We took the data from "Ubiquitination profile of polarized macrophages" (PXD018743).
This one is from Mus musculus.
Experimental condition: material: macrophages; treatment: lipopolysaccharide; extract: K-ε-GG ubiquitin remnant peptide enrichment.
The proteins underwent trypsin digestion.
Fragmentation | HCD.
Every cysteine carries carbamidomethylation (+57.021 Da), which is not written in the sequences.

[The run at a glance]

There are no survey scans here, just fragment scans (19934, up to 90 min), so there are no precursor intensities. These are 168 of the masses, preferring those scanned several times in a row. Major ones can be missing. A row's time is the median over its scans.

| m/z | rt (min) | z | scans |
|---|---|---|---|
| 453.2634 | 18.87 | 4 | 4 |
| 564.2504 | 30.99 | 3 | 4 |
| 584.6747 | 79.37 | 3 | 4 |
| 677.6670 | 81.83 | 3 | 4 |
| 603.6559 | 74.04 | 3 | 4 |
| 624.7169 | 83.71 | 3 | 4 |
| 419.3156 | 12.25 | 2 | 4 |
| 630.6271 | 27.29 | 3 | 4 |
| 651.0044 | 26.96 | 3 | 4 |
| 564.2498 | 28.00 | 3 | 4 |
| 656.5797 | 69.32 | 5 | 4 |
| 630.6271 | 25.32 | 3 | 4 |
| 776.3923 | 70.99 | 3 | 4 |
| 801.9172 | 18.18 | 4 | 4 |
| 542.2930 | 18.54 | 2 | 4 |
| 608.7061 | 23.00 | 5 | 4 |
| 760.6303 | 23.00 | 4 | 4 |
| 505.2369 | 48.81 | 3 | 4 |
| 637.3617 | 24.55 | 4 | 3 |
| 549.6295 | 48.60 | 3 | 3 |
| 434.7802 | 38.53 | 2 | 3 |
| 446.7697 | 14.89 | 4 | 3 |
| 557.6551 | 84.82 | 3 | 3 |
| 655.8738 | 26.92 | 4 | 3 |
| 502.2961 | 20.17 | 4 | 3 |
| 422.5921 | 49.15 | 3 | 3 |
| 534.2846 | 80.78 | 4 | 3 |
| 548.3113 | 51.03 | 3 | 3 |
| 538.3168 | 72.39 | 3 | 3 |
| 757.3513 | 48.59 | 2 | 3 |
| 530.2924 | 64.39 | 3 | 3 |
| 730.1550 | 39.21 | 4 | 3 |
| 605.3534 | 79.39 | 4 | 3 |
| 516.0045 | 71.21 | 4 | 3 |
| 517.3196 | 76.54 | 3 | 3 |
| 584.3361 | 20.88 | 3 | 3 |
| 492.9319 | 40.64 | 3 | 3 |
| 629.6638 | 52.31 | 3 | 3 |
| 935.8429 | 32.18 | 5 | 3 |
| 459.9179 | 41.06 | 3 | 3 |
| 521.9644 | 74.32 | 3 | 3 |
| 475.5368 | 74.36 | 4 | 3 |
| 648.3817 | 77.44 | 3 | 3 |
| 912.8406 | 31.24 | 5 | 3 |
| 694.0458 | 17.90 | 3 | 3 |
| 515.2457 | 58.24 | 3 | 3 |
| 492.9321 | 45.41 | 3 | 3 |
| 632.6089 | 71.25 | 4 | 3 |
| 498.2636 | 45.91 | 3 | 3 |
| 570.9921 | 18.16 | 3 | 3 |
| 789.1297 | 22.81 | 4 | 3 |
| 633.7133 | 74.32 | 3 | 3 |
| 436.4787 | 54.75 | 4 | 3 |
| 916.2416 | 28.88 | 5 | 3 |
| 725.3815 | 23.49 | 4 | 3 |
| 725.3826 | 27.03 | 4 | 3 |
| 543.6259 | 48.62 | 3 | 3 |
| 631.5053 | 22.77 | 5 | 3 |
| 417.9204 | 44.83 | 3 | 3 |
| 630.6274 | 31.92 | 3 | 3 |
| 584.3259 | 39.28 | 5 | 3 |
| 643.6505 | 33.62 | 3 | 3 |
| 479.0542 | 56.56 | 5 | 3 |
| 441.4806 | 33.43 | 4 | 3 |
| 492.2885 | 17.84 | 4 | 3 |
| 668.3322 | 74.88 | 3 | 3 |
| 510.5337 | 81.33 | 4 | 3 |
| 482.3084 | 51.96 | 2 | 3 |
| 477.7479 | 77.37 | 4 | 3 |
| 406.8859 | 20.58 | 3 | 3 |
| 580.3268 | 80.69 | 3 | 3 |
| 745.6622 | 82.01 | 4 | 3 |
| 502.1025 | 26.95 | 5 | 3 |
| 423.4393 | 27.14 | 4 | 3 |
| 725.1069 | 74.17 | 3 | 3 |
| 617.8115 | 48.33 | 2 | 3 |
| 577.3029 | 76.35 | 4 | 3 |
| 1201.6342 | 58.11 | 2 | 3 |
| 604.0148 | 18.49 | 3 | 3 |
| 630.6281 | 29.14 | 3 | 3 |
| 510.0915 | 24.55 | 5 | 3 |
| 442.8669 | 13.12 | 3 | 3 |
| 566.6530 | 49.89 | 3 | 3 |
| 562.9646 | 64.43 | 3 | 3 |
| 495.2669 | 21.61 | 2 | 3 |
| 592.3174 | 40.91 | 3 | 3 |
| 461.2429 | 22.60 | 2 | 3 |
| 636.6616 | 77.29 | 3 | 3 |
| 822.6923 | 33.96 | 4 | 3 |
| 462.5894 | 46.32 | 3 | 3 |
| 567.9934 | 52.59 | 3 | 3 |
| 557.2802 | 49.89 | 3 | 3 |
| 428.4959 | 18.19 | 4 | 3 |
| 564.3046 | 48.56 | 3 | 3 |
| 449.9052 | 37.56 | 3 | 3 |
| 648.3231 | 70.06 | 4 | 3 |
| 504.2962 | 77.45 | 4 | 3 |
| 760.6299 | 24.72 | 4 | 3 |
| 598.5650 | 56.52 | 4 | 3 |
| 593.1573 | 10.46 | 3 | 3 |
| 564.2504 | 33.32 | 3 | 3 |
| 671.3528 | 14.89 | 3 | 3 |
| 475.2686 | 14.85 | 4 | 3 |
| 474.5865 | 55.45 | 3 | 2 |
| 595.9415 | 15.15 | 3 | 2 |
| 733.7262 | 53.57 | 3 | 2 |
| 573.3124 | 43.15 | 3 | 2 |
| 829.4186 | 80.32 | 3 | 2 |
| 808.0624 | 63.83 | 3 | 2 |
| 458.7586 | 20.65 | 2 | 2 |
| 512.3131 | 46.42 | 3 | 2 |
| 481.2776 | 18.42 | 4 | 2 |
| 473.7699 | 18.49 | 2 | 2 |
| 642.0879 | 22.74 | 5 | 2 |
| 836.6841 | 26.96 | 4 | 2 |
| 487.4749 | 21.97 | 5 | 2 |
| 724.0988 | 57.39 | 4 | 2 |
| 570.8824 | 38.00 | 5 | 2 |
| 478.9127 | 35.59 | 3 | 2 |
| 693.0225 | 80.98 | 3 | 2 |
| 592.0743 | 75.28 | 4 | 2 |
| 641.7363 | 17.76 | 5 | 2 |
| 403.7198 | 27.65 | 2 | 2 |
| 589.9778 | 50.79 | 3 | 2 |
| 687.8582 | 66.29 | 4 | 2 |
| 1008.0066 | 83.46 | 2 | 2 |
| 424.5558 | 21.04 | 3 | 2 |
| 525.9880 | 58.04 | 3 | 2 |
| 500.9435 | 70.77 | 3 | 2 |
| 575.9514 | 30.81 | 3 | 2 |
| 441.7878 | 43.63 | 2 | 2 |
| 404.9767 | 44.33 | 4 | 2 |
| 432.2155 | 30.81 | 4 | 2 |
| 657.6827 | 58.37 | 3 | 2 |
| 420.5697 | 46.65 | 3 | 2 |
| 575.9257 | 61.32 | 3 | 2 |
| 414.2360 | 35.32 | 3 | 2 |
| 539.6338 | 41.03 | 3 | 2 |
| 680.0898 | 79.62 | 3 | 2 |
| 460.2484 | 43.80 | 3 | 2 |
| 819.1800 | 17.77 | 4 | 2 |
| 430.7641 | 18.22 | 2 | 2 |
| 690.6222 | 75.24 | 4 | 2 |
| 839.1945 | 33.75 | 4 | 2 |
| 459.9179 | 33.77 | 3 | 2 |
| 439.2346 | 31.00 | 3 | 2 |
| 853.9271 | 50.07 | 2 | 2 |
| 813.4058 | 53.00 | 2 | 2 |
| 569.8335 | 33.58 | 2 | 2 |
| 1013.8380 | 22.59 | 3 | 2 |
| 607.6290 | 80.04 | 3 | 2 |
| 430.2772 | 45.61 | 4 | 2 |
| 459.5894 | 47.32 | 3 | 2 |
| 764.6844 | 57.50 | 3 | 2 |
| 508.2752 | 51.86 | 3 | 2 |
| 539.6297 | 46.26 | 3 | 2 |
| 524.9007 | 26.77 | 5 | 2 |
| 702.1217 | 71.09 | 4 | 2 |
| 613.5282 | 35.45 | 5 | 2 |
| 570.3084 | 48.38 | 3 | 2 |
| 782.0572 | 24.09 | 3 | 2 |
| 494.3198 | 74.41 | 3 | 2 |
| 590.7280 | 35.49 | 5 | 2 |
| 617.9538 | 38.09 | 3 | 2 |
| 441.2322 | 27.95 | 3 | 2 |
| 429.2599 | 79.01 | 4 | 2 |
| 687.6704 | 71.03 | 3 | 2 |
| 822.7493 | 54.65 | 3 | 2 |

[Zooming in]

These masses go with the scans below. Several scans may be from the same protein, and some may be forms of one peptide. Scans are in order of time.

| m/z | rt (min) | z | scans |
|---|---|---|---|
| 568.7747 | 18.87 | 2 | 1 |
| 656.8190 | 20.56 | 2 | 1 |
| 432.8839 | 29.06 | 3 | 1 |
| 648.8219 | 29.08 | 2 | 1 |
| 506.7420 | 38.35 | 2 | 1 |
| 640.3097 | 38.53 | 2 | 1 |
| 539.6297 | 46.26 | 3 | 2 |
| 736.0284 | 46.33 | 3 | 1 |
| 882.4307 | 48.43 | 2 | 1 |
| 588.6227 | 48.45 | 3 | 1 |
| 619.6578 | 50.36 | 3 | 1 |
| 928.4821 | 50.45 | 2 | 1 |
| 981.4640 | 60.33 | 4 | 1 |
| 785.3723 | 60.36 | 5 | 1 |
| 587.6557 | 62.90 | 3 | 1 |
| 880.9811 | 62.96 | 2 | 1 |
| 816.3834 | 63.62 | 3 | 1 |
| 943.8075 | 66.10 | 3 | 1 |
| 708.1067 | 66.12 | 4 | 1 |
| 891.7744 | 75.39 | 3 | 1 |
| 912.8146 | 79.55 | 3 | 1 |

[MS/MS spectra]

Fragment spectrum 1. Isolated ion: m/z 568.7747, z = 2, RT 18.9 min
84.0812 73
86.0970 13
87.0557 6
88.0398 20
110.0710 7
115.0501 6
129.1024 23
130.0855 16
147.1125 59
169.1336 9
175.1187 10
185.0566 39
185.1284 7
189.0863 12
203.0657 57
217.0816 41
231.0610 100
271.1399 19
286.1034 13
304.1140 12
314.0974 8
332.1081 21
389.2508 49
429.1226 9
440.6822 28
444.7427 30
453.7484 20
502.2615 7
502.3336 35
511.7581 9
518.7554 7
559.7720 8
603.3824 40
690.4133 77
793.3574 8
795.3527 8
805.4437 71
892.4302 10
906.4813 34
Peptide call: DDTDSTLK(+114.04)K (99%)
Source protein: Symplekin (Sympk, Q80X82)
Peak identities: 84.0812 is imm K-NH3, 86.0970 is imm L/I, 88.0398 is a(1), 129.1024 is y(1)-H2O, 130.0855 is y(1)-NH3, 147.1125 is y(1), 189.0863 is int(ST), 203.0657 is a(2), 217.0816 is int(DT), 231.0610 is b(2), 304.1140 is a(3), 314.0974 is b(3)-H2O, 332.1081 is b(3), 389.2508 is y(2), 429.1226 is b(4)-H2O, 444.7427 is y(7)-H2O++, 453.7484 is y(7)++, 502.3336 is y(3), 559.7720 is precursor-H2O++, 603.3824 is y(4), 690.4133 is y(5), 805.4437 is y(6), 906.4813 is y(7)

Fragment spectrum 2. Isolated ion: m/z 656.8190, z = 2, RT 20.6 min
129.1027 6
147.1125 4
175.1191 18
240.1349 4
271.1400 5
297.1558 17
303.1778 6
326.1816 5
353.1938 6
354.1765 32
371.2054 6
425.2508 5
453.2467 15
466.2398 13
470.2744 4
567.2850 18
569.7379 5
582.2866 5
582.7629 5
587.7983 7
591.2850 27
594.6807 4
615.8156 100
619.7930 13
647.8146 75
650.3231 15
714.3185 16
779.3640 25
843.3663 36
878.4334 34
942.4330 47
Peptide call: QK(+114.04)VEM(+15.99)TYQR (99%)
Source protein: UMP-CMP kinase 2, mitochondrial (Cmpk2, Q3U5Q7)
Peak identities: 175.1191 is y(1), 303.1778 is y(2), 353.1938 is b(2)-H2O, 354.1765 is b(2)-NH3, 371.2054 is b(2), 453.2467 is b(3)-NH3, 466.2398 is y(3), 470.2744 is b(3), 567.2850 is y(4), 582.2866 is b(4)-NH3, 647.8146 is precursor-H2O++, 650.3231 is y(5)-CH4SO, 714.3185 is y(5), 779.3640 is y(6)-CH4SO, 843.3663 is y(6), 878.4334 is y(7)-CH4SO, 942.4330 is y(7)

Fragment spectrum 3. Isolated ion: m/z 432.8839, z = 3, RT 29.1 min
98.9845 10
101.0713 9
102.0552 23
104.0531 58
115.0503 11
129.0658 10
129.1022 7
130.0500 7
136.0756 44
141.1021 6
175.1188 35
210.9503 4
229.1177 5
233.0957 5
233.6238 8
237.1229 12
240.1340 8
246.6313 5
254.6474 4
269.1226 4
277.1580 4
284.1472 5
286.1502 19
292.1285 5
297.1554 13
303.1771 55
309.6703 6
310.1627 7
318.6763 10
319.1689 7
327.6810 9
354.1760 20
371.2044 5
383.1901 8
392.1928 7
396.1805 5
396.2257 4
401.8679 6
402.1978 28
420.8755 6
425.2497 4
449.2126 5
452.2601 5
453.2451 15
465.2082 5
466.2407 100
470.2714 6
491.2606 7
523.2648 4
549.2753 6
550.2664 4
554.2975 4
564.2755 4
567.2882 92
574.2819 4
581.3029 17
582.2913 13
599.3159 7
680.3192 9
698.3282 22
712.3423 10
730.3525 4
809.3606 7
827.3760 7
Against scan 2, the neutral mass is about 15.99 Da lighter. Shared peaks include scan 2's b(2), b(3), y(1), y(2), y(3) and y(4). Shifted by that mass: scan 2's y(5) to 698.3282, y(6) to 827.3760.
Peptide call: QK(+114.04)VEMTYQR (99%)
Source protein: UMP-CMP kinase 2, mitochondrial (Cmpk2, Q3U5Q7)
Peak identities: 101.0713 is a(1), 102.0552 is imm E, 104.0531 is imm M, 136.0756 is imm Y, 175.1188 is y(1), 229.1177 is int(VE), 233.0957 is int(MT), 233.6238 is y(3)++, 284.1472 is y(4)++, 286.1502 is y(2)-NH3, 292.1285 is int(YQ), 303.1771 is y(2), 354.1760 is b(2)-NH3, 371.2044 is b(2), 449.2126 is y(3)-NH3, 452.2601 is b(3)-H2O, 453.2451 is b(3)-NH3, 466.2407 is y(3), 470.2714 is b(3), 549.2753 is y(4)-H2O, 550.2664 is y(4)-NH3, 567.2882 is y(4), 581.3029 is b(4)-H2O, 582.2913 is b(4)-NH3, 599.3159 is b(4), 680.3192 is y(5)-H2O, 698.3282 is y(5), 712.3423 is b(5)-H2O, 730.3525 is b(5), 809.3606 is y(6)-H2O, 827.3760 is y(6)

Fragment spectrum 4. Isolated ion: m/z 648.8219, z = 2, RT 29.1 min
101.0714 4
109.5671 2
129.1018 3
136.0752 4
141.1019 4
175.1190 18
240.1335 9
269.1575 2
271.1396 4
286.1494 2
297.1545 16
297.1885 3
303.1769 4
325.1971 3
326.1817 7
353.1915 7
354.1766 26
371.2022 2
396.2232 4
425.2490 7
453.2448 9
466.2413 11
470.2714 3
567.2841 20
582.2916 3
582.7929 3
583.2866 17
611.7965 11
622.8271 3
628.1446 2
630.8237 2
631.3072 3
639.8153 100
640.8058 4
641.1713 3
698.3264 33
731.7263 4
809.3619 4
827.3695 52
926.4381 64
The same neutral mass as scan 3, in a different charge state and at about the same time. Recurring here: scan 3's b(2), b(3), y(1), y(2), y(3), y(4), y(5) and y(6).
Peptide call: QK(+114.04)VEMTYQR (99%)
Source protein: UMP-CMP kinase 2, mitochondrial (Cmpk2, Q3U5Q7)
Peak identities: 101.0714 is a(1), 136.0752 is imm Y, 175.1190 is y(1), 286.1494 is y(2)-NH3, 303.1769 is y(2), 353.1915 is b(2)-H2O, 354.1766 is b(2)-NH3, 371.2022 is b(2), 453.2448 is b(3)-NH3, 466.2413 is y(3), 470.2714 is b(3), 567.2841 is y(4), 582.2916 is b(4)-NH3, 639.8153 is precursor-H2O++, 698.3264 is y(5), 809.3619 is y(6)-H2O, 827.3695 is y(6), 926.4381 is y(7)

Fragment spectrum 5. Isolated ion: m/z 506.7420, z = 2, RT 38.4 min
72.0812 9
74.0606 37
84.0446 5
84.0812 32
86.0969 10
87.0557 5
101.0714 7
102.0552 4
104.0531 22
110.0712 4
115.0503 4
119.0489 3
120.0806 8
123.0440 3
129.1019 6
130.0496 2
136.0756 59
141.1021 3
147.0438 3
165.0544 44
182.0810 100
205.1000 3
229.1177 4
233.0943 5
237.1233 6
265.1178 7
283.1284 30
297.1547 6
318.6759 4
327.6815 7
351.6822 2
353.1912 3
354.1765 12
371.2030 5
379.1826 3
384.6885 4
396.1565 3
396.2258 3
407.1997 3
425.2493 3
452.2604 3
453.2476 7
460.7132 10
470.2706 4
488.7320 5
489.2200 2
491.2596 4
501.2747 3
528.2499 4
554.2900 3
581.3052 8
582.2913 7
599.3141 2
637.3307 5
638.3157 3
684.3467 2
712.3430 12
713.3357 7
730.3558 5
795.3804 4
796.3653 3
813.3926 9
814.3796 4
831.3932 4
Compared with scan 4, the neutral mass is about 284.16 Da lighter. The peaks in common include that scan's b(2) and b(3). Moved by the same mass: that scan's y(3) to 182.0810 (y(1) here), y(4) to 283.1284 (y(2) here).
Peptide call: QK(+114.04)VEMTY (99%)
Source protein: UMP-CMP kinase 2, mitochondrial (Cmpk2, Q3U5Q7)
Peak identities: 72.0812 is imm V, 74.0606 is imm T, 84.0446 is imm E-H2O, 101.0714 is a(1), 102.0552 is imm E, 104.0531 is imm M, 136.0756 is imm Y, 182.0810 is y(1), 205.1000 is int(MT-CO), 229.1177 is int(VE), 233.0943 is int(MT), 265.1178 is y(2)-H2O, 283.1284 is y(2), 353.1912 is b(2)-H2O, 354.1765 is b(2)-NH3, 371.2030 is b(2), 396.1565 is y(3)-H2O, 407.1997 is b(6)-H2O++, 452.2604 is b(3)-H2O, 453.2476 is b(3)-NH3, 470.2706 is b(3), 581.3052 is b(4)-H2O, 582.2913 is b(4)-NH3, 599.3141 is b(4), 712.3430 is b(5)-H2O, 730.3558 is b(5), 813.3926 is b(6)-H2O, 814.3796 is b(6)-NH3

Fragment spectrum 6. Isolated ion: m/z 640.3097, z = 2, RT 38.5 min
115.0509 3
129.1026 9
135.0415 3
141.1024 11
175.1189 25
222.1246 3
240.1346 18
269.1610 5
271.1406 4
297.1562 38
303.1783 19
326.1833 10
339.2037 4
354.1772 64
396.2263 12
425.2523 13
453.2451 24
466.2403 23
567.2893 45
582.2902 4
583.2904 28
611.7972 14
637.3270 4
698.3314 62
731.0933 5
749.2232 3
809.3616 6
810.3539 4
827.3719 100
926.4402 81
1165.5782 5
Against scan 4, the neutral mass is about 17.02 Da lighter. Shared peaks include scan 4's y(1), y(2), y(3), y(4), y(5), y(6) and y(7). Shifted by that mass: scan 4's b(2) to 354.1772, b(3) to 453.2451.
Peptide call: (-17.03)-QK(+114.04)VEMTYQR (99%)
Source protein: UMP-CMP kinase 2, mitochondrial (Cmpk2, Q3U5Q7)
Peak identities: 175.1189 is y(1), 303.1783 is y(2), 326.1833 is a(2), 354.1772 is b(2), 425.2523 is a(3), 453.2451 is b(3), 466.2403 is y(3), 567.2893 is y(4), 582.2902 is b(4), 698.3314 is y(5), 809.3616 is y(6)-H2O, 827.3719 is y(6), 926.4402 is y(7)

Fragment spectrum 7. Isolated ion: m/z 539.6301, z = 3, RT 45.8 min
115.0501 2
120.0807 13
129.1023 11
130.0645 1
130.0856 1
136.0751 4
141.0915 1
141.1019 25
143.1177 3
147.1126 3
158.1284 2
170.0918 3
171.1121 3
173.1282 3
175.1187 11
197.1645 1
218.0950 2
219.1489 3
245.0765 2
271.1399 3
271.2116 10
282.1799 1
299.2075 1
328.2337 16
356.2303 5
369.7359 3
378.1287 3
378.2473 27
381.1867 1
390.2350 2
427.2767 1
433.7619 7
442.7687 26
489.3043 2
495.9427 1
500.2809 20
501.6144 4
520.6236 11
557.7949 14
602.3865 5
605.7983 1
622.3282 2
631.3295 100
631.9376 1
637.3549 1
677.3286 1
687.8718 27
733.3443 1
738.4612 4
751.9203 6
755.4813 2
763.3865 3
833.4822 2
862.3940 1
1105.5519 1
Peptide call: K(+114.04)IFDDEPTIIRR (99%)
Source protein: UMP-CMP kinase 2, mitochondrial (Cmpk2, Q3U5Q7)
Peak identities: 120.0807 is imm F, 175.1187 is y(1), 245.0765 is int(DE), 328.2337 is a(2), 356.2303 is b(2), 369.7359 is y(6)-NH3++, 378.1287 is int(FDD), 378.2473 is y(6)++, 427.2767 is y(3)-NH3, 433.7619 is y(7)-H2O++, 442.7687 is y(7)++, 500.2809 is y(8)++, 557.7949 is y(9)++, 622.3282 is y(10)-H2O++, 631.3295 is y(10)++, 687.8718 is y(11)++, 733.3443 is b(5), 738.4612 is y(6)-NH3, 755.4813 is y(6), 862.3940 is b(6)

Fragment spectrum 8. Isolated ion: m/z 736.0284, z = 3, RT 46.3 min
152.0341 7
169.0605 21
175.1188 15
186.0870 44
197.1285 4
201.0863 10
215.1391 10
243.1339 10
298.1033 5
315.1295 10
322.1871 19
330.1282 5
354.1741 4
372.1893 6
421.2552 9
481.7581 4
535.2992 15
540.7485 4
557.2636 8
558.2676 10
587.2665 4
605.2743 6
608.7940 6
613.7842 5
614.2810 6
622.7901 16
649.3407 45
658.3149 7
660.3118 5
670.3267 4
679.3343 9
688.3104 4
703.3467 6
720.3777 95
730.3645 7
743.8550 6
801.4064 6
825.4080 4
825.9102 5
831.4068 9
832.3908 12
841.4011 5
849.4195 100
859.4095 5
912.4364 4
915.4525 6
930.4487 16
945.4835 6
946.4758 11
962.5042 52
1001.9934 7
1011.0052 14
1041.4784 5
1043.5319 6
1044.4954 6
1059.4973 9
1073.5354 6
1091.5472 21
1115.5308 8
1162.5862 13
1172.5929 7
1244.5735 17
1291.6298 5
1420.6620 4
Peptide call: GQEK(+114.04)TKEEAELEANNVFR (99%)
Source protein: UMP-CMP kinase 2, mitochondrial (Cmpk2, Q3U5Q7)
Peak identities: 169.0605 is b(2)-NH3, 175.1188 is y(1), 186.0870 is b(2), 201.0863 is int(EA), 215.1391 is int(EL-CO), 243.1339 is int(EL), 298.1033 is b(3)-NH3, 315.1295 is b(3), 322.1871 is y(2), 330.1282 is int(EEA), 354.1741 is int(EK(+114.04)-H2O), 372.1893 is int(EK(+114.04)), 421.2552 is y(3), 481.7581 is y(8)++, 535.2992 is y(4), 557.2636 is b(4), 558.2676 is b(9)++, 613.7842 is b(10)-H2O++, 614.2810 is b(10)-NH3++, 622.7901 is b(10)++, 649.3407 is y(5), 658.3149 is b(5), 670.3267 is b(11)-H2O++, 679.3343 is b(11)++, 703.3467 is y(6)-NH3, 720.3777 is y(6), 743.8550 is b(12)++, 825.4080 is y(14)++, 825.9102 is y(14)++ M+1, 831.4068 is y(7)-H2O, 832.3908 is y(7)-NH3, 849.4195 is y(7), 915.4525 is b(7), 945.4835 is y(8)-NH3, 946.4758 is y(15)++, 962.5042 is y(8), 1001.9934 is y(16)-H2O++, 1011.0052 is y(16)++, 1044.4954 is b(8), 1073.5354 is y(9)-H2O, 1091.5472 is y(9), 1115.5308 is b(9), 1162.5862 is y(10), 1244.5735 is b(10), 1291.6298 is y(11), 1420.6620 is y(12)

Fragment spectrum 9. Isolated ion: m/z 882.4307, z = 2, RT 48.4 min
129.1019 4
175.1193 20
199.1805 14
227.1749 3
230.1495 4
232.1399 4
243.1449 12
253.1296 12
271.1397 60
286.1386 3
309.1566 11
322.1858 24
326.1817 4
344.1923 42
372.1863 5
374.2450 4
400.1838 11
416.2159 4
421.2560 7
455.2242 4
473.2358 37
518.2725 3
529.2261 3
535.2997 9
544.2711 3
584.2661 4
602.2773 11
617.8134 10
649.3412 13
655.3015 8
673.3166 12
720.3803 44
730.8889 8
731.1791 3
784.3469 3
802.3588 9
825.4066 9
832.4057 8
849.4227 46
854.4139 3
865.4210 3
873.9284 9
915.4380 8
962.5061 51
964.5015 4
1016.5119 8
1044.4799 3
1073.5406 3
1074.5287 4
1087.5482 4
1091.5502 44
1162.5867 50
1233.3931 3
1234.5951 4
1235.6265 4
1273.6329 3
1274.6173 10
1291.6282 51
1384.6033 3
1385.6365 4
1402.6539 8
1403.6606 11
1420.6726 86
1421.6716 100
Compared with scan 8, the neutral mass is about 442.22 Da lighter. The peaks in common include scan 8's y(5), y(6), y(7), y(8), y(9), y(10), y(11) and y(12). Moved by the same mass: scan 8's b(7) to 473.2358 (b(3) here), b(8) to 602.2773 (b(4) here), b(9) to 673.3166 (b(5) here), b(10) to 802.3588 (b(6) here).
Peptide call: TK(+114.04)EEAELEANNVFR (99%)
Source protein: UMP-CMP kinase 2, mitochondrial (Cmpk2, Q3U5Q7)
Peak identities: 175.1193 is y(1), 322.1858 is y(2), 326.1817 is b(2)-H2O, 344.1923 is b(2), 372.1863 is int(K(+114.04)E), 421.2560 is y(3), 455.2242 is b(3)-H2O, 473.2358 is b(3), 518.2725 is y(4)-NH3, 535.2997 is y(4), 584.2661 is b(4)-H2O, 602.2773 is b(4), 649.3412 is y(5), 655.3015 is b(5)-H2O, 673.3166 is b(5), 720.3803 is y(6), 784.3469 is b(6)-H2O, 802.3588 is b(6), 849.4227 is y(7), 915.4380 is b(7), 962.5061 is y(8), 1044.4799 is b(8), 1073.5406 is y(9)-H2O, 1074.5287 is y(9)-NH3, 1091.5502 is y(9), 1162.5867 is y(10), 1291.6282 is y(11), 1402.6539 is y(12)-H2O, 1403.6606 is y(12)-H2O M+1, 1420.6726 is y(12), 1421.6716 is y(12) M+1

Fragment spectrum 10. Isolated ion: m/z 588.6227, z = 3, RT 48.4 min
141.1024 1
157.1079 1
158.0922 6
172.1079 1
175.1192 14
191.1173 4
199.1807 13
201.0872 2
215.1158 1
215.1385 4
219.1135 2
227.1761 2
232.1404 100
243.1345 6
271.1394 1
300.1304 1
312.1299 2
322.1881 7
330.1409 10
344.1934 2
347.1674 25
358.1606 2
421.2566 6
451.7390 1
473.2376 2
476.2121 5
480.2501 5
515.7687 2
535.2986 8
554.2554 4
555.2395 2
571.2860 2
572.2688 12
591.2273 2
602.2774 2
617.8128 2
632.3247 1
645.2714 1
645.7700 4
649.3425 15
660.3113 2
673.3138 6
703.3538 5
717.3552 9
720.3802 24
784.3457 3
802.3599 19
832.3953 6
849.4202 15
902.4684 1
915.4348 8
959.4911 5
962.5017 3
Same neutral mass as scan 9, at another charge and at about the same time. The peaks in common include that scan's y(1), y(2), y(3), y(4), y(5), y(6), y(7) and y(8).
Peptide call: TK(+114.04)EEAELEANNVFR (99%)
Source protein: UMP-CMP kinase 2, mitochondrial (Cmpk2, Q3U5Q7)
Peak identities: 157.1079 is y(1)-H2O, 158.0922 is y(1)-NH3, 175.1192 is y(1), 300.1304 is int(ANN), 322.1881 is y(2), 344.1934 is b(2), 421.2566 is y(3), 473.2376 is b(3), 535.2986 is y(4), 572.2688 is int(K(+114.04)EEA), 602.2774 is b(4), 649.3425 is y(5), 673.3138 is b(5), 703.3538 is y(6)-NH3, 720.3802 is y(6), 784.3457 is b(6)-H2O, 802.3599 is b(6), 832.3953 is y(7)-NH3, 849.4202 is y(7), 915.4348 is b(7), 962.5017 is y(8)

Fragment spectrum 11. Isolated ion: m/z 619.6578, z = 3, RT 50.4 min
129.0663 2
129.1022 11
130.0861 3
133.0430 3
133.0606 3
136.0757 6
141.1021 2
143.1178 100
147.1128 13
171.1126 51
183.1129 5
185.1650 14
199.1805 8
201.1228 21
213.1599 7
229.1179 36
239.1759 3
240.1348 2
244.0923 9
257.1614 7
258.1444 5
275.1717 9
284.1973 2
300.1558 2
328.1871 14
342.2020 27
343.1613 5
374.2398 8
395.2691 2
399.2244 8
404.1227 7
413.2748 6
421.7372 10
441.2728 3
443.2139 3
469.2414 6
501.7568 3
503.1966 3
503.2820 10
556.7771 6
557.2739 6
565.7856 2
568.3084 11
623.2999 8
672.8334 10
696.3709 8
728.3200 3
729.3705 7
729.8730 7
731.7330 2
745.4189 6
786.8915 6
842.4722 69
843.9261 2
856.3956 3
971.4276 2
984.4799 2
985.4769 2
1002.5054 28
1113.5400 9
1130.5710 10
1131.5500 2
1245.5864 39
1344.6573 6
Peptide call: AVLDLVDQCPK(+114.04)EVQK picked at isotope +1 (99%)
Source protein: UMP-CMP kinase 2, mitochondrial (Cmpk2, Q3U5Q7)
Peak identities: 129.1022 is y(1)-H2O, 130.0861 is y(1)-NH3, 133.0430 is imm C(cam), 143.1178 is a(2), 147.1128 is y(1), 171.1126 is b(2), 185.1650 is int(VL-CO), 201.1228 is int(LD-CO), 213.1599 is int(VL), 229.1179 is int(LD), 244.0923 is int(DQ), 257.1614 is y(2)-H2O, 258.1444 is y(2)-NH3, 275.1717 is y(2), 284.1973 is b(3), 328.1871 is int(VLD), 342.2020 is int(LDL), 343.1613 is int(VDQ), 374.2398 is y(3), 399.2244 is b(4), 404.1227 is int(DQC), 421.7372 is y(6)++, 441.2728 is int(VLDL), 443.2139 is int(DLVD), 469.2414 is int(PK(+114.04)E), 501.7568 is y(7)++, 503.2820 is y(4), 556.7771 is y(8)-H2O++, 557.2739 is y(8)-NH3++, 565.7856 is y(8)++, 568.3084 is int(PK(+114.04)EV), 623.2999 is y(9)++, 672.8334 is y(10)++, 696.3709 is int(PK(+114.04)EVQ), 729.3705 is y(11)++, 729.8730 is y(11)++ M+1, 745.4189 is y(5), 786.8915 is y(12)++, 842.4722 is y(6), 985.4769 is y(7)-NH3, 1002.5054 is y(7), 1113.5400 is y(8)-NH3, 1130.5710 is y(8), 1245.5864 is y(9), 1344.6573 is y(10)

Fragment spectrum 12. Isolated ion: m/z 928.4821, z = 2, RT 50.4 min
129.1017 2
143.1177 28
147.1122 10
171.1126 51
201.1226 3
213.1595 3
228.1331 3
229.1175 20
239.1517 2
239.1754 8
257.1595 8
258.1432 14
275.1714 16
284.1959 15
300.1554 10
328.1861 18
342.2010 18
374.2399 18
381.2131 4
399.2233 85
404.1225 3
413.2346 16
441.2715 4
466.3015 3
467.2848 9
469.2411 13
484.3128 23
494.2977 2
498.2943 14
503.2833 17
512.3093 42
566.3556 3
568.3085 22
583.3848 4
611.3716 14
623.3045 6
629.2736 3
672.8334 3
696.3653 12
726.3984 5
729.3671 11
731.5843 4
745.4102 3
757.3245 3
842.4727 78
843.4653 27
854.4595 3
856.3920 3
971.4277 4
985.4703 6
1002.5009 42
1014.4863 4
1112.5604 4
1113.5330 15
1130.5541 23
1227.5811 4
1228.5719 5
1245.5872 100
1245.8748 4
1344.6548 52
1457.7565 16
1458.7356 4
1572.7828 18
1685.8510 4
Peptide call: AVLDLVDQCPK(+114.04)EVQK (99%)
Source protein: UMP-CMP kinase 2, mitochondrial (Cmpk2, Q3U5Q7)
Peak identities: 129.1017 is y(1)-H2O, 143.1177 is a(2), 147.1122 is y(1), 171.1126 is b(2), 201.1226 is int(LD-CO), 213.1595 is int(VL), 228.1331 is int(VQ), 229.1175 is int(LD), 257.1595 is y(2)-H2O, 258.1432 is y(2)-NH3, 275.1714 is y(2), 284.1959 is b(3), 328.1861 is int(VLD), 342.2010 is int(LDL), 374.2399 is y(3), 381.2131 is b(4)-H2O, 399.2233 is b(4), 404.1225 is int(DQC), 441.2715 is int(VLDL), 469.2411 is int(PK(+114.04)E), 484.3128 is a(5), 494.2977 is b(5)-H2O, 503.2833 is y(4), 512.3093 is b(5), 568.3085 is int(PK(+114.04)EV), 583.3848 is a(6), 611.3716 is b(6), 623.3045 is y(9)++, 629.2736 is int(CPK(+114.04)E), 672.8334 is y(10)++, 696.3653 is int(PK(+114.04)EVQ), 726.3984 is b(7), 729.3671 is y(11)++, 745.4102 is y(5), 842.4727 is y(6), 854.4595 is b(8), 985.4703 is y(7)-NH3, 1002.5009 is y(7), 1014.4863 is b(9), 1112.5604 is y(8)-H2O, 1113.5330 is y(8)-NH3, 1130.5541 is y(8), 1227.5811 is y(9)-H2O, 1228.5719 is y(9)-NH3, 1245.5872 is y(9), 1344.6548 is y(10), 1457.7565 is y(11), 1572.7828 is y(12), 1685.8510 is y(13)

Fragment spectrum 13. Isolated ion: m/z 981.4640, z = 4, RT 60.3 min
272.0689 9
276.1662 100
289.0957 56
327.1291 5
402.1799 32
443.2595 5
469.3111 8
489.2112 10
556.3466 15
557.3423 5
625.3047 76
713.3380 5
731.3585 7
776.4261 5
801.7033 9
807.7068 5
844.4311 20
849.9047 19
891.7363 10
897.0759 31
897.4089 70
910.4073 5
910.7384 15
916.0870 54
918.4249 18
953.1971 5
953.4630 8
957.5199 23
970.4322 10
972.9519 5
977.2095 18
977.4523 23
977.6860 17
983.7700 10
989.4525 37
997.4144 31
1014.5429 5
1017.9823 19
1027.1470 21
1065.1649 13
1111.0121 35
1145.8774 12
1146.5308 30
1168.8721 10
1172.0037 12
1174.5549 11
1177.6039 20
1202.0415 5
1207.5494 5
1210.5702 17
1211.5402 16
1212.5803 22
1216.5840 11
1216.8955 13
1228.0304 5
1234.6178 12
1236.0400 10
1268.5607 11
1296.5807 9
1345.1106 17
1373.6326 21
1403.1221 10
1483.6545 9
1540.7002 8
Peptide call: CQLSK(+114.04)LLGYGPGDQAGEAQHGFLLRDPCDHPDTR (99%)
Source protein: UMP-CMP kinase 2, mitochondrial (Cmpk2, Q3U5Q7)
Peak identities: 272.0689 is b(2)-NH3, 276.1662 is y(2), 289.0957 is b(2), 327.1291 is int(GPGD), 402.1799 is b(3), 443.2595 is int(LSK(+114.04)), 469.3111 is int(K(+114.04)LL), 489.2112 is b(4), 556.3466 is int(LSK(+114.04)L), 625.3047 is y(5), 713.3380 is b(5)-H2O, 731.3585 is b(5), 844.4311 is b(6), 849.9047 is y(14)++, 897.0759 is y(24)+++, 897.4089 is y(24)+++ M+1, 916.0870 is y(25)+++, 918.4249 is y(15)++, 957.5199 is b(7), 970.4322 is y(26)+++, 977.2095 is precursor-NH3++++, 977.4523 is precursor-NH3++++ M+1, 989.4525 is y(27)+++, 997.4144 is y(8), 1014.5429 is b(8), 1017.9823 is y(17)++, 1027.1470 is y(28)+++, 1111.0121 is y(19)++, 1145.8774 is b(30)+++, 1146.5308 is y(20)++, 1174.5549 is y(31)+++, 1177.6039 is b(9), 1202.0415 is y(21)-NH3++, 1210.5702 is y(21)++, 1234.6178 is b(10), 1268.5607 is y(10), 1296.5807 is y(23)++, 1345.1106 is y(24)++, 1373.6326 is y(25)++, 1483.6545 is y(27)++

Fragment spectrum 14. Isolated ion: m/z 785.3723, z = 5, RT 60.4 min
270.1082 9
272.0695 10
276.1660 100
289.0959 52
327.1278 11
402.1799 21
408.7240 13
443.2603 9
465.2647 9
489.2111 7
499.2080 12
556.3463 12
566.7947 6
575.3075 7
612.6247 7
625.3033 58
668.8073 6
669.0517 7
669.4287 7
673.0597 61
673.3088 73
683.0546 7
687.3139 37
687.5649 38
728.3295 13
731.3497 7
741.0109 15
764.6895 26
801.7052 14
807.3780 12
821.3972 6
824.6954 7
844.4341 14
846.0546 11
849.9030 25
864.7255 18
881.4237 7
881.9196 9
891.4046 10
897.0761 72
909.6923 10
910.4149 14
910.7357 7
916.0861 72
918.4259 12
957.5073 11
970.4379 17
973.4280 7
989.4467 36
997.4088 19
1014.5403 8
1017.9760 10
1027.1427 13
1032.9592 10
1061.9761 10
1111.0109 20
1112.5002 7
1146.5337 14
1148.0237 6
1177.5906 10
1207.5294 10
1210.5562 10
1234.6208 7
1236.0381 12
Same neutral mass as scan 13, in a different charge state and at about the same time. Shared peaks include that scan's y(19)++, y(20)++, y(21)++, y(24)+++, y(25)+++, y(26)+++, y(27)+++ and y(28)+++.
Peptide call: CQLSK(+114.04)LLGYGPGDQAGEAQHGFLLRDPCDHPDTR (99%)
Source protein: UMP-CMP kinase 2, mitochondrial (Cmpk2, Q3U5Q7)
Peak identities: 270.1082 is int(PGD), 272.0695 is b(2)-NH3, 276.1660 is y(2), 289.0959 is b(2), 327.1278 is int(GPGD), 402.1799 is b(3), 443.2603 is int(LSK(+114.04)), 489.2111 is b(4), 499.2080 is y(8)++, 556.3463 is int(LSK(+114.04)L), 612.6247 is y(15)+++, 625.3033 is y(5), 731.3497 is b(5), 741.0109 is y(19)+++, 764.6895 is y(20)+++, 807.3780 is y(21)+++, 821.3972 is y(13)++, 844.4341 is b(6), 849.9030 is y(14)++, 864.7255 is y(23)+++, 897.0761 is y(24)+++, 916.0861 is y(25)+++, 918.4259 is y(15)++, 957.5073 is b(7), 970.4379 is y(26)+++, 989.4467 is y(27)+++, 997.4088 is y(8), 1014.5403 is b(8), 1017.9760 is y(17)++, 1027.1427 is y(28)+++, 1111.0109 is y(19)++, 1146.5337 is y(20)++, 1177.5906 is b(9), 1210.5562 is y(21)++, 1234.6208 is b(10)

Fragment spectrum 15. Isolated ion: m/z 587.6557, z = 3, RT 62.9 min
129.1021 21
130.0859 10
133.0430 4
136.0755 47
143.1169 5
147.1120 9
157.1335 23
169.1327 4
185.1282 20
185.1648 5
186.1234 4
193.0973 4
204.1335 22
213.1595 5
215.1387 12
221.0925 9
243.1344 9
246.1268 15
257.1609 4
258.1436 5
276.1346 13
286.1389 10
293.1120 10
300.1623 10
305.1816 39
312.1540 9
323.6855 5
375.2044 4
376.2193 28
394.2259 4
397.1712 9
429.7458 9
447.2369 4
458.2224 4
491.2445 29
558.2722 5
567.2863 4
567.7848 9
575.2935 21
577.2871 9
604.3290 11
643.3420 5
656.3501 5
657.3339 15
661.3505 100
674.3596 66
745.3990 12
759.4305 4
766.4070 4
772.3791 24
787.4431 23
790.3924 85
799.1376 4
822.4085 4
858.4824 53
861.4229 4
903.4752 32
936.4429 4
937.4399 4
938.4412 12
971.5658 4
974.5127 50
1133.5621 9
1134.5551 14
Peptide call: GK(+114.04)FQVIAIEGLDATGK (99%)
Source protein: UMP-CMP kinase 2, mitochondrial (Cmpk2, Q3U5Q7)
Peak identities: 129.1021 is y(1)-H2O, 130.0859 is y(1)-NH3, 147.1120 is y(1), 157.1335 is int(IA-CO), 185.1282 is int(IA), 185.1648 is int(VI-CO), 186.1234 is y(2)-H2O, 204.1335 is y(2), 213.1595 is int(VI), 215.1387 is int(IE-CO), 243.1344 is int(IE), 246.1268 is y(5)++, 276.1346 is int(FQ), 286.1389 is int(GLD), 300.1623 is b(2), 305.1816 is y(3), 375.2044 is int(FQV), 376.2193 is y(4), 394.2259 is b(6)++, 429.7458 is b(7)++, 447.2369 is b(3), 491.2445 is y(5), 558.2722 is b(4)-NH3, 575.2935 is b(4), 604.3290 is y(6), 643.3420 is y(7)-H2O, 656.3501 is b(5)-H2O, 657.3339 is b(5)-NH3, 661.3505 is y(7), 674.3596 is b(5), 772.3791 is y(8)-H2O, 787.4431 is b(6), 790.3924 is y(8), 858.4824 is b(7), 903.4752 is y(9), 971.5658 is b(8), 974.5127 is y(10)

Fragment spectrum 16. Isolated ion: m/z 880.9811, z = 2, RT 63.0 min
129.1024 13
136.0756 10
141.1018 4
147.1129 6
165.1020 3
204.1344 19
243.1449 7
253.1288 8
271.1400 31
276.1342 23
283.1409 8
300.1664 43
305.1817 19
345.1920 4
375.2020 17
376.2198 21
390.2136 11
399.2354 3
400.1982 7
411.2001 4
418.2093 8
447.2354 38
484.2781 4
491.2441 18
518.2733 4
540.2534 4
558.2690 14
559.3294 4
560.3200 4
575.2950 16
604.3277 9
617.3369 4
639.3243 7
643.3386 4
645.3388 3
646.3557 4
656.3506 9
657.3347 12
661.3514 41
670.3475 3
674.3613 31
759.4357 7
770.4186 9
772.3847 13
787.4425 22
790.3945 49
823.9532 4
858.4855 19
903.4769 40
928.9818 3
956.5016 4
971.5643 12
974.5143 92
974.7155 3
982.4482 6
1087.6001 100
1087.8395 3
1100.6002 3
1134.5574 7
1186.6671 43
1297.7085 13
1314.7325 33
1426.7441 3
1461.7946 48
Same neutral mass as scan 15, at another charge and at about the same time. The peaks in common include scan 15's y(3), y(4), y(5), y(6), y(7), y(8), y(9) and y(10).
Peptide call: GK(+114.04)FQVIAIEGLDATGK (99%)
Source protein: UMP-CMP kinase 2, mitochondrial (Cmpk2, Q3U5Q7)
Peak identities: 129.1024 is y(1)-H2O, 147.1129 is y(1), 204.1344 is y(2), 276.1342 is int(FQ), 283.1409 is b(2)-NH3, 300.1664 is b(2), 305.1817 is y(3), 375.2020 is int(FQV), 376.2198 is y(4), 390.2136 is int(K(+114.04)F), 447.2354 is b(3), 491.2441 is y(5), 518.2733 is int(K(+114.04)FQ), 558.2690 is b(4)-NH3, 575.2950 is b(4), 604.3277 is y(6), 617.3369 is int(K(+114.04)FQV), 643.3386 is y(7)-H2O, 656.3506 is b(5)-H2O, 657.3347 is b(5)-NH3, 661.3514 is y(7), 674.3613 is b(5), 770.4186 is b(6)-NH3, 772.3847 is y(8)-H2O, 787.4425 is b(6), 790.3945 is y(8), 858.4855 is b(7), 903.4769 is y(9), 956.5016 is y(10)-H2O, 971.5643 is b(8), 974.5143 is y(10), 1087.6001 is y(11), 1100.6002 is b(9), 1186.6671 is y(12), 1297.7085 is y(13)-NH3, 1314.7325 is y(13), 1461.7946 is y(14)

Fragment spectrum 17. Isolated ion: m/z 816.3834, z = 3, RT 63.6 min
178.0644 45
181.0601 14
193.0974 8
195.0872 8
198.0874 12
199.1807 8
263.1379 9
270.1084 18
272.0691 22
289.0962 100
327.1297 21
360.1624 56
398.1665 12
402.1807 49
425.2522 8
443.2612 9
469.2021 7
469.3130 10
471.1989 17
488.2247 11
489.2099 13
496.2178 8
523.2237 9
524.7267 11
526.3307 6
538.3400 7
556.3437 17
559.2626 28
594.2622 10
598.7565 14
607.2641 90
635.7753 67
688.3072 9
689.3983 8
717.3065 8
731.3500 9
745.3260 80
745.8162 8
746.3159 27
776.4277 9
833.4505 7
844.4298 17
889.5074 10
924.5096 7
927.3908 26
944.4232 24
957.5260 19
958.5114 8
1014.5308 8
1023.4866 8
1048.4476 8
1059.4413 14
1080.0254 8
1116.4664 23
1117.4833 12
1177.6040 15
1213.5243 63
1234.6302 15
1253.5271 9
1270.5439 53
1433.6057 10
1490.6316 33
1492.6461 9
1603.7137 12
Against scan 14, the neutral mass is about 1475.70 Da lighter. The peaks in common include that scan's b(3), b(4), b(5), b(6), b(7), b(8), b(9) and b(10).
Peptide call: CQLSK(+114.04)LLGYGPGDQAGEAQHGF (99%)
Source protein: UMP-CMP kinase 2, mitochondrial (Cmpk2, Q3U5Q7)
Peak identities: 195.0872 is int(HG), 270.1084 is int(PGD), 272.0691 is b(2)-NH3, 289.0962 is b(2), 327.1297 is int(GPGD), 360.1624 is y(3), 398.1665 is int(PGDQ), 402.1807 is b(3), 425.2522 is int(LSK(+114.04)-H2O), 443.2612 is int(LSK(+114.04)), 469.2021 is int(PGDQA), 469.3130 is int(K(+114.04)LL), 471.1989 is b(4)-H2O, 488.2247 is y(4), 489.2099 is b(4), 526.3307 is int(K(+114.04)LLG), 556.3437 is int(LSK(+114.04)L), 559.2626 is y(5), 598.7565 is y(12)-NH3++, 607.2641 is y(12)++, 635.7753 is y(13)++, 688.3072 is y(6), 717.3065 is y(14)++, 731.3500 is b(5), 745.3260 is y(7), 745.8162 is y(15)++, 844.4298 is b(6), 927.3908 is y(9)-NH3, 944.4232 is y(9), 957.5260 is b(7), 1014.5308 is b(8), 1023.4866 is y(19)++, 1059.4413 is y(10), 1080.0254 is y(20)++, 1116.4664 is y(11), 1177.6040 is b(9), 1213.5243 is y(12), 1234.6302 is b(10), 1253.5271 is y(13)-NH3, 1270.5439 is y(13), 1433.6057 is y(14), 1490.6316 is y(15), 1603.7137 is y(16)

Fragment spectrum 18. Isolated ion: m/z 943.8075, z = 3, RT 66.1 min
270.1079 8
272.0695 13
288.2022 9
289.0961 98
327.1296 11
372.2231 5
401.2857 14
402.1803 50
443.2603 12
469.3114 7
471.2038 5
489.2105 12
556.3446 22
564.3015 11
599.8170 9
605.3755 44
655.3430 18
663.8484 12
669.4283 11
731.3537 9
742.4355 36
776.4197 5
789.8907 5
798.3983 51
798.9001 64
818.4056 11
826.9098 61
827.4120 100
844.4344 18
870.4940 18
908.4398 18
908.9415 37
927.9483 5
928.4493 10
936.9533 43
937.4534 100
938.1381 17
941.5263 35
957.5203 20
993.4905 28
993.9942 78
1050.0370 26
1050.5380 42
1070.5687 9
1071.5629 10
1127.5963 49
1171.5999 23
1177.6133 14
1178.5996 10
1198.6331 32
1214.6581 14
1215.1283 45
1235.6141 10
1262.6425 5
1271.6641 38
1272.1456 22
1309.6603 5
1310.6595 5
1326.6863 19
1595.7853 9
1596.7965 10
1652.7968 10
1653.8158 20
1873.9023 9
Against scan 17, the neutral mass is about 382.27 Da heavier. Recurring here: that scan's b(2), b(3), b(4), b(5), b(6), b(7) and b(9). Moved by the same mass: that scan's y(3) to 742.4355 (y(6) here), y(4) to 870.4940 (y(7) here), y(5) to 941.5263 (y(8) here), y(6) to 1070.5687 (y(9) here), y(7) to 1127.5963 (y(10) here).
Peptide call: CQLSK(+114.04)LLGYGPGDQAGEAQHGFLLR (99%)
Source protein: UMP-CMP kinase 2, mitochondrial (Cmpk2, Q3U5Q7)
Peak identities: 270.1079 is int(PGD), 272.0695 is b(2)-NH3, 288.2022 is y(2), 289.0961 is b(2), 327.1296 is int(GPGD), 401.2857 is y(3), 402.1803 is b(3), 443.2603 is int(LSK(+114.04)), 469.3114 is int(K(+114.04)LL), 471.2038 is b(4)-H2O, 489.2105 is b(4), 556.3446 is int(LSK(+114.04)L), 564.3015 is y(10)++, 599.8170 is y(11)++, 605.3755 is y(5), 655.3430 is y(12)-NH3++, 663.8484 is y(12)++, 731.3537 is b(5), 742.4355 is y(6), 789.8907 is y(15)-NH3++, 798.3983 is y(15)++, 798.9001 is y(15)++ M+1, 818.4056 is y(16)-NH3++, 826.9098 is y(16)++, 827.4120 is b(6)-NH3, 844.4344 is b(6), 870.4940 is y(7), 908.4398 is y(17)++, 908.9415 is y(17)++ M+1, 927.9483 is y(18)-H2O++, 928.4493 is y(18)-H2O++ M+1, 936.9533 is y(18)++, 938.1381 is precursor-NH3+++, 941.5263 is y(8), 957.5203 is b(7), 993.4905 is y(19)++, 1050.0370 is y(20)++, 1050.5380 is y(20)++ M+1, 1070.5687 is y(9), 1071.5629 is y(9) M+1, 1127.5963 is y(10), 1177.6133 is b(9), 1198.6331 is y(11), 1262.6425 is y(23)-NH3++, 1309.6603 is y(12)-NH3, 1310.6595 is y(12)-NH3 M+1, 1326.6863 is y(12), 1595.7853 is y(15), 1596.7965 is y(15) M+1, 1652.7968 is y(16)

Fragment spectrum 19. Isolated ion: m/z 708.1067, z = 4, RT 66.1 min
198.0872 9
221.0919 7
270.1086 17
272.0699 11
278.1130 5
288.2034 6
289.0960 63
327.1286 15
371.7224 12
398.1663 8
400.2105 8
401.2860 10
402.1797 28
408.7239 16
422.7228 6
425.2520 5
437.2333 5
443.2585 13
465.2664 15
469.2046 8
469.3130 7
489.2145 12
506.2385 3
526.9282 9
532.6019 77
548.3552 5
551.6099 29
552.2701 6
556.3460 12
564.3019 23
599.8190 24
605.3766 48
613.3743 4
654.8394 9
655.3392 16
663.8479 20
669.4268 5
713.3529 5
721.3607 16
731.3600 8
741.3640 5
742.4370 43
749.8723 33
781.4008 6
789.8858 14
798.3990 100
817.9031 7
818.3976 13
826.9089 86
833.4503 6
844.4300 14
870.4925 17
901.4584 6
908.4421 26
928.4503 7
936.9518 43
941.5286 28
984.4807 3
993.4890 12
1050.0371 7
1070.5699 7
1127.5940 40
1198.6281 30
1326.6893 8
The same neutral mass as scan 18, in a different charge state and at about the same time. Shared peaks include that scan's y(12), y(12)++, y(15)++, y(16)++, y(17)++, y(18)++, y(19)++ and y(20)++.
Peptide call: CQLSK(+114.04)LLGYGPGDQAGEAQHGFLLR (99%)
Source protein: UMP-CMP kinase 2, mitochondrial (Cmpk2, Q3U5Q7)
Peak identities: 221.0919 is int(GY), 270.1086 is int(PGD), 272.0699 is b(2)-NH3, 278.1130 is int(GYG), 288.2034 is y(2), 289.0960 is b(2), 327.1286 is int(GPGD), 371.7224 is y(6)++, 398.1663 is int(PGDQ), 400.2105 is y(11)+++, 401.2860 is y(3), 402.1797 is b(3), 422.7228 is b(6)++, 425.2520 is int(LSK(+114.04)-H2O), 443.2585 is int(LSK(+114.04)), 469.2046 is int(PGDQA), 469.3130 is int(K(+114.04)LL), 489.2145 is b(4), 532.6019 is y(15)+++, 548.3552 is y(4), 551.6099 is y(16)+++, 556.3460 is int(LSK(+114.04)L), 564.3019 is y(10)++, 599.8190 is y(11)++, 605.3766 is y(5), 654.8394 is y(12)-H2O++, 655.3392 is y(12)-NH3++, 663.8479 is y(12)++, 721.3607 is y(13)++, 741.3640 is y(14)-NH3++, 742.4370 is y(6), 749.8723 is y(14)++, 789.8858 is y(15)-NH3++, 798.3990 is y(15)++, 817.9031 is y(16)-H2O++, 818.3976 is y(16)-NH3++, 826.9089 is y(16)++, 844.4300 is b(6), 870.4925 is y(7), 908.4421 is y(17)++, 936.9518 is y(18)++, 941.5286 is y(8), 984.4807 is y(19)-H2O++, 993.4890 is y(19)++, 1050.0371 is y(20)++, 1070.5699 is y(9), 1127.5940 is y(10), 1198.6281 is y(11), 1326.6893 is y(12)

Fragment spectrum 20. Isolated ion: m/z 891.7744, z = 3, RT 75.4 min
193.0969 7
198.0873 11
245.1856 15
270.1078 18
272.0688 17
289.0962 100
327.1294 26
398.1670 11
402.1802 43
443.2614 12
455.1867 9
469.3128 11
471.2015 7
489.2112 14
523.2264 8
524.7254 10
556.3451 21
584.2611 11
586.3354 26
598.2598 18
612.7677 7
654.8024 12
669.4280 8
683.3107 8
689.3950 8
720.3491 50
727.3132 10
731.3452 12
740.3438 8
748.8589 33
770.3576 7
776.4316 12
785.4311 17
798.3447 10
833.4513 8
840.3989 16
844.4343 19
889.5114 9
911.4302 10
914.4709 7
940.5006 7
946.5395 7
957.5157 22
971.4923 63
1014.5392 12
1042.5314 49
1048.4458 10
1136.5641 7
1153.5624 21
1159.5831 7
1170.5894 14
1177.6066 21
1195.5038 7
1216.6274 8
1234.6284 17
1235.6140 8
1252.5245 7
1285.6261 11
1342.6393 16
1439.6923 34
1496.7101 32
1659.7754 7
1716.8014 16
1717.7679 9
Compared with scan 19, this peptide measures about 156.10 Da lighter. Shared peaks include scan 19's b(2), b(3), b(4) and b(6). Moved by the same mass: scan 19's y(3) to 245.1856 (y(2) here), y(6) to 586.3354 (y(5) here), y(8) to 785.4311 (y(7) here), y(9) to 914.4709 (y(8) here), y(10) to 971.4923 (y(9) here).
Peptide call: CQLSK(+114.04)LLGYGPGDQAGEAQHGFLL (99%)
Source protein: UMP-CMP kinase 2, mitochondrial (Cmpk2, Q3U5Q7)
Peak identities: 245.1856 is y(2), 270.1078 is int(PGD), 272.0688 is b(2)-NH3, 289.0962 is b(2), 327.1294 is int(GPGD), 398.1670 is int(PGDQ), 402.1802 is b(3), 443.2614 is int(LSK(+114.04)), 469.3128 is int(K(+114.04)LL), 471.2015 is b(4)-H2O, 489.2112 is b(4), 556.3451 is int(LSK(+114.04)L), 586.3354 is y(5), 720.3491 is y(14)++, 731.3452 is b(5), 740.3438 is y(15)-NH3++, 748.8589 is y(15)++, 785.4311 is y(7), 844.4343 is b(6), 914.4709 is y(8), 957.5157 is b(7), 971.4923 is y(9), 1014.5392 is b(8), 1042.5314 is y(10), 1136.5641 is y(21)++, 1153.5624 is y(11)-NH3, 1159.5831 is b(9)-H2O, 1170.5894 is y(11), 1177.6066 is b(9), 1234.6284 is b(10), 1285.6261 is y(12), 1342.6393 is y(13), 1439.6923 is y(14), 1496.7101 is y(15), 1659.7754 is y(16), 1716.8014 is y(17)

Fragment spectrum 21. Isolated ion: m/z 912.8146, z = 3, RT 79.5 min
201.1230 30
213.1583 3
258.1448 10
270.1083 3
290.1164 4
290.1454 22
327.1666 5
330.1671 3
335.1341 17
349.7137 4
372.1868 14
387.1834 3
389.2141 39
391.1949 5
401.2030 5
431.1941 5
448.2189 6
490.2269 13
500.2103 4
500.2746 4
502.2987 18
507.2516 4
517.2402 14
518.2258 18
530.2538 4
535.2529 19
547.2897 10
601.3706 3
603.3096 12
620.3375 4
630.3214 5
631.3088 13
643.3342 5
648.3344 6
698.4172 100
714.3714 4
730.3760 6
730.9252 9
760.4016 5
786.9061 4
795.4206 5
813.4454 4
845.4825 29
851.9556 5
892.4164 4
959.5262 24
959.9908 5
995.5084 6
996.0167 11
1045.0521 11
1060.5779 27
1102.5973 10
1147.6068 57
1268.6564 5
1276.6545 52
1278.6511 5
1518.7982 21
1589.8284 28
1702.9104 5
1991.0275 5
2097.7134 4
Peptide call: SLGNYLVASEIAK(+114.04)ESTNFPVIVDR (99%)
Source protein: UMP-CMP kinase 2, mitochondrial (Cmpk2, Q3U5Q7)
Peak identities: 201.1230 is b(2), 213.1583 is int(LV), 258.1448 is b(3), 290.1454 is y(2), 330.1671 is int(SEI), 335.1341 is int(GNY), 349.7137 is y(6)++, 372.1868 is b(4), 389.2141 is y(3), 391.1949 is int(NYL), 401.2030 is int(ASEI), 448.2189 is int(LGNY), 502.2987 is y(4), 517.2402 is b(5)-H2O, 518.2258 is b(5)-NH3, 530.2538 is int(AK(+114.04)ES), 535.2529 is b(5), 601.3706 is y(5), 620.3375 is a(6), 630.3214 is b(6)-H2O, 631.3088 is b(6)-NH3, 648.3344 is b(6), 698.4172 is y(6), 730.3760 is b(7)-NH3, 786.9061 is b(14)-NH3++, 795.4206 is b(14)++, 845.4825 is y(7), 851.9556 is y(14)++, 959.5262 is y(8), 959.9908 is y(16)++, 995.5084 is y(17)++, 996.0167 is y(17)++ M+1, 1045.0521 is y(18)++, 1060.5779 is y(9), 1147.6068 is b(11), 1268.6564 is y(22)++, 1276.6545 is y(11), 1518.7982 is y(12), 1589.8284 is b(14), 1702.9104 is y(14)

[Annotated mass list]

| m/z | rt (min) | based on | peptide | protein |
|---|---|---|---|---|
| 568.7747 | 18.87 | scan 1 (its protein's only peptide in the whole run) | DDTDSTLK(+114.04)K | Sympk (rests on one peptide) |
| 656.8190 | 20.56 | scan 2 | QK(+114.04)VEM(+15.99)TYQR | Cmpk2 |
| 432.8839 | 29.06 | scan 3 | QK(+114.04)VEMTYQR | Cmpk2 |
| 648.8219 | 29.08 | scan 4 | QK(+114.04)VEMTYQR | Cmpk2 |
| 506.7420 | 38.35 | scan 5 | QK(+114.04)VEMTY | Cmpk2 |
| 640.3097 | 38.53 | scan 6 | (-17.03)-QK(+114.04)VEMTYQR | Cmpk2 |
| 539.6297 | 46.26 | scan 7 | K(+114.04)IFDDEPTIIRR | Cmpk2 |
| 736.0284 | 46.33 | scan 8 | GQEK(+114.04)TKEEAELEANNVFR | Cmpk2 |
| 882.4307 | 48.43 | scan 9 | TK(+114.04)EEAELEANNVFR | Cmpk2 |
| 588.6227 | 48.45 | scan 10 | TK(+114.04)EEAELEANNVFR | Cmpk2 |
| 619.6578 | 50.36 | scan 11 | AVLDLVDQCPK(+114.04)EVQK picked at isotope +1 | Cmpk2 |
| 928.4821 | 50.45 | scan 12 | AVLDLVDQCPK(+114.04)EVQK | Cmpk2 |
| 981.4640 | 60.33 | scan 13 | CQLSK(+114.04)LLGYGPGDQAGEAQHGFLLRDPCDHPDTR | Cmpk2 |
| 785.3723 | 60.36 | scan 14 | CQLSK(+114.04)LLGYGPGDQAGEAQHGFLLRDPCDHPDTR | Cmpk2 |
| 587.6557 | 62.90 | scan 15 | GK(+114.04)FQVIAIEGLDATGK | Cmpk2 |
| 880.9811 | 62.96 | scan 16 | GK(+114.04)FQVIAIEGLDATGK | Cmpk2 |
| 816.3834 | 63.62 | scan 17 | CQLSK(+114.04)LLGYGPGDQAGEAQHGF | Cmpk2 |
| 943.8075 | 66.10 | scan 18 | CQLSK(+114.04)LLGYGPGDQAGEAQHGFLLR | Cmpk2 |
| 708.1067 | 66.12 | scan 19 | CQLSK(+114.04)LLGYGPGDQAGEAQHGFLLR | Cmpk2 |
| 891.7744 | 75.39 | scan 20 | CQLSK(+114.04)LLGYGPGDQAGEAQHGFLL | Cmpk2 |
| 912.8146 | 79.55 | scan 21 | SLGNYLVASEIAK(+114.04)ESTNFPVIVDR | Cmpk2 |

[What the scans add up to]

- Scans 2, 3, 4, 5, 6, 7, 8, 9, 10, 11, 12, 13, 14, 15, 16, 17, 18, 19, 20 and 21: 12 peptides of UMP-CMP kinase 2, mitochondrial (Cmpk2, Q3U5Q7). These scans cover residues 110-143, 235-265, 293-304, 308-331 and 390-416 of its 447 residues.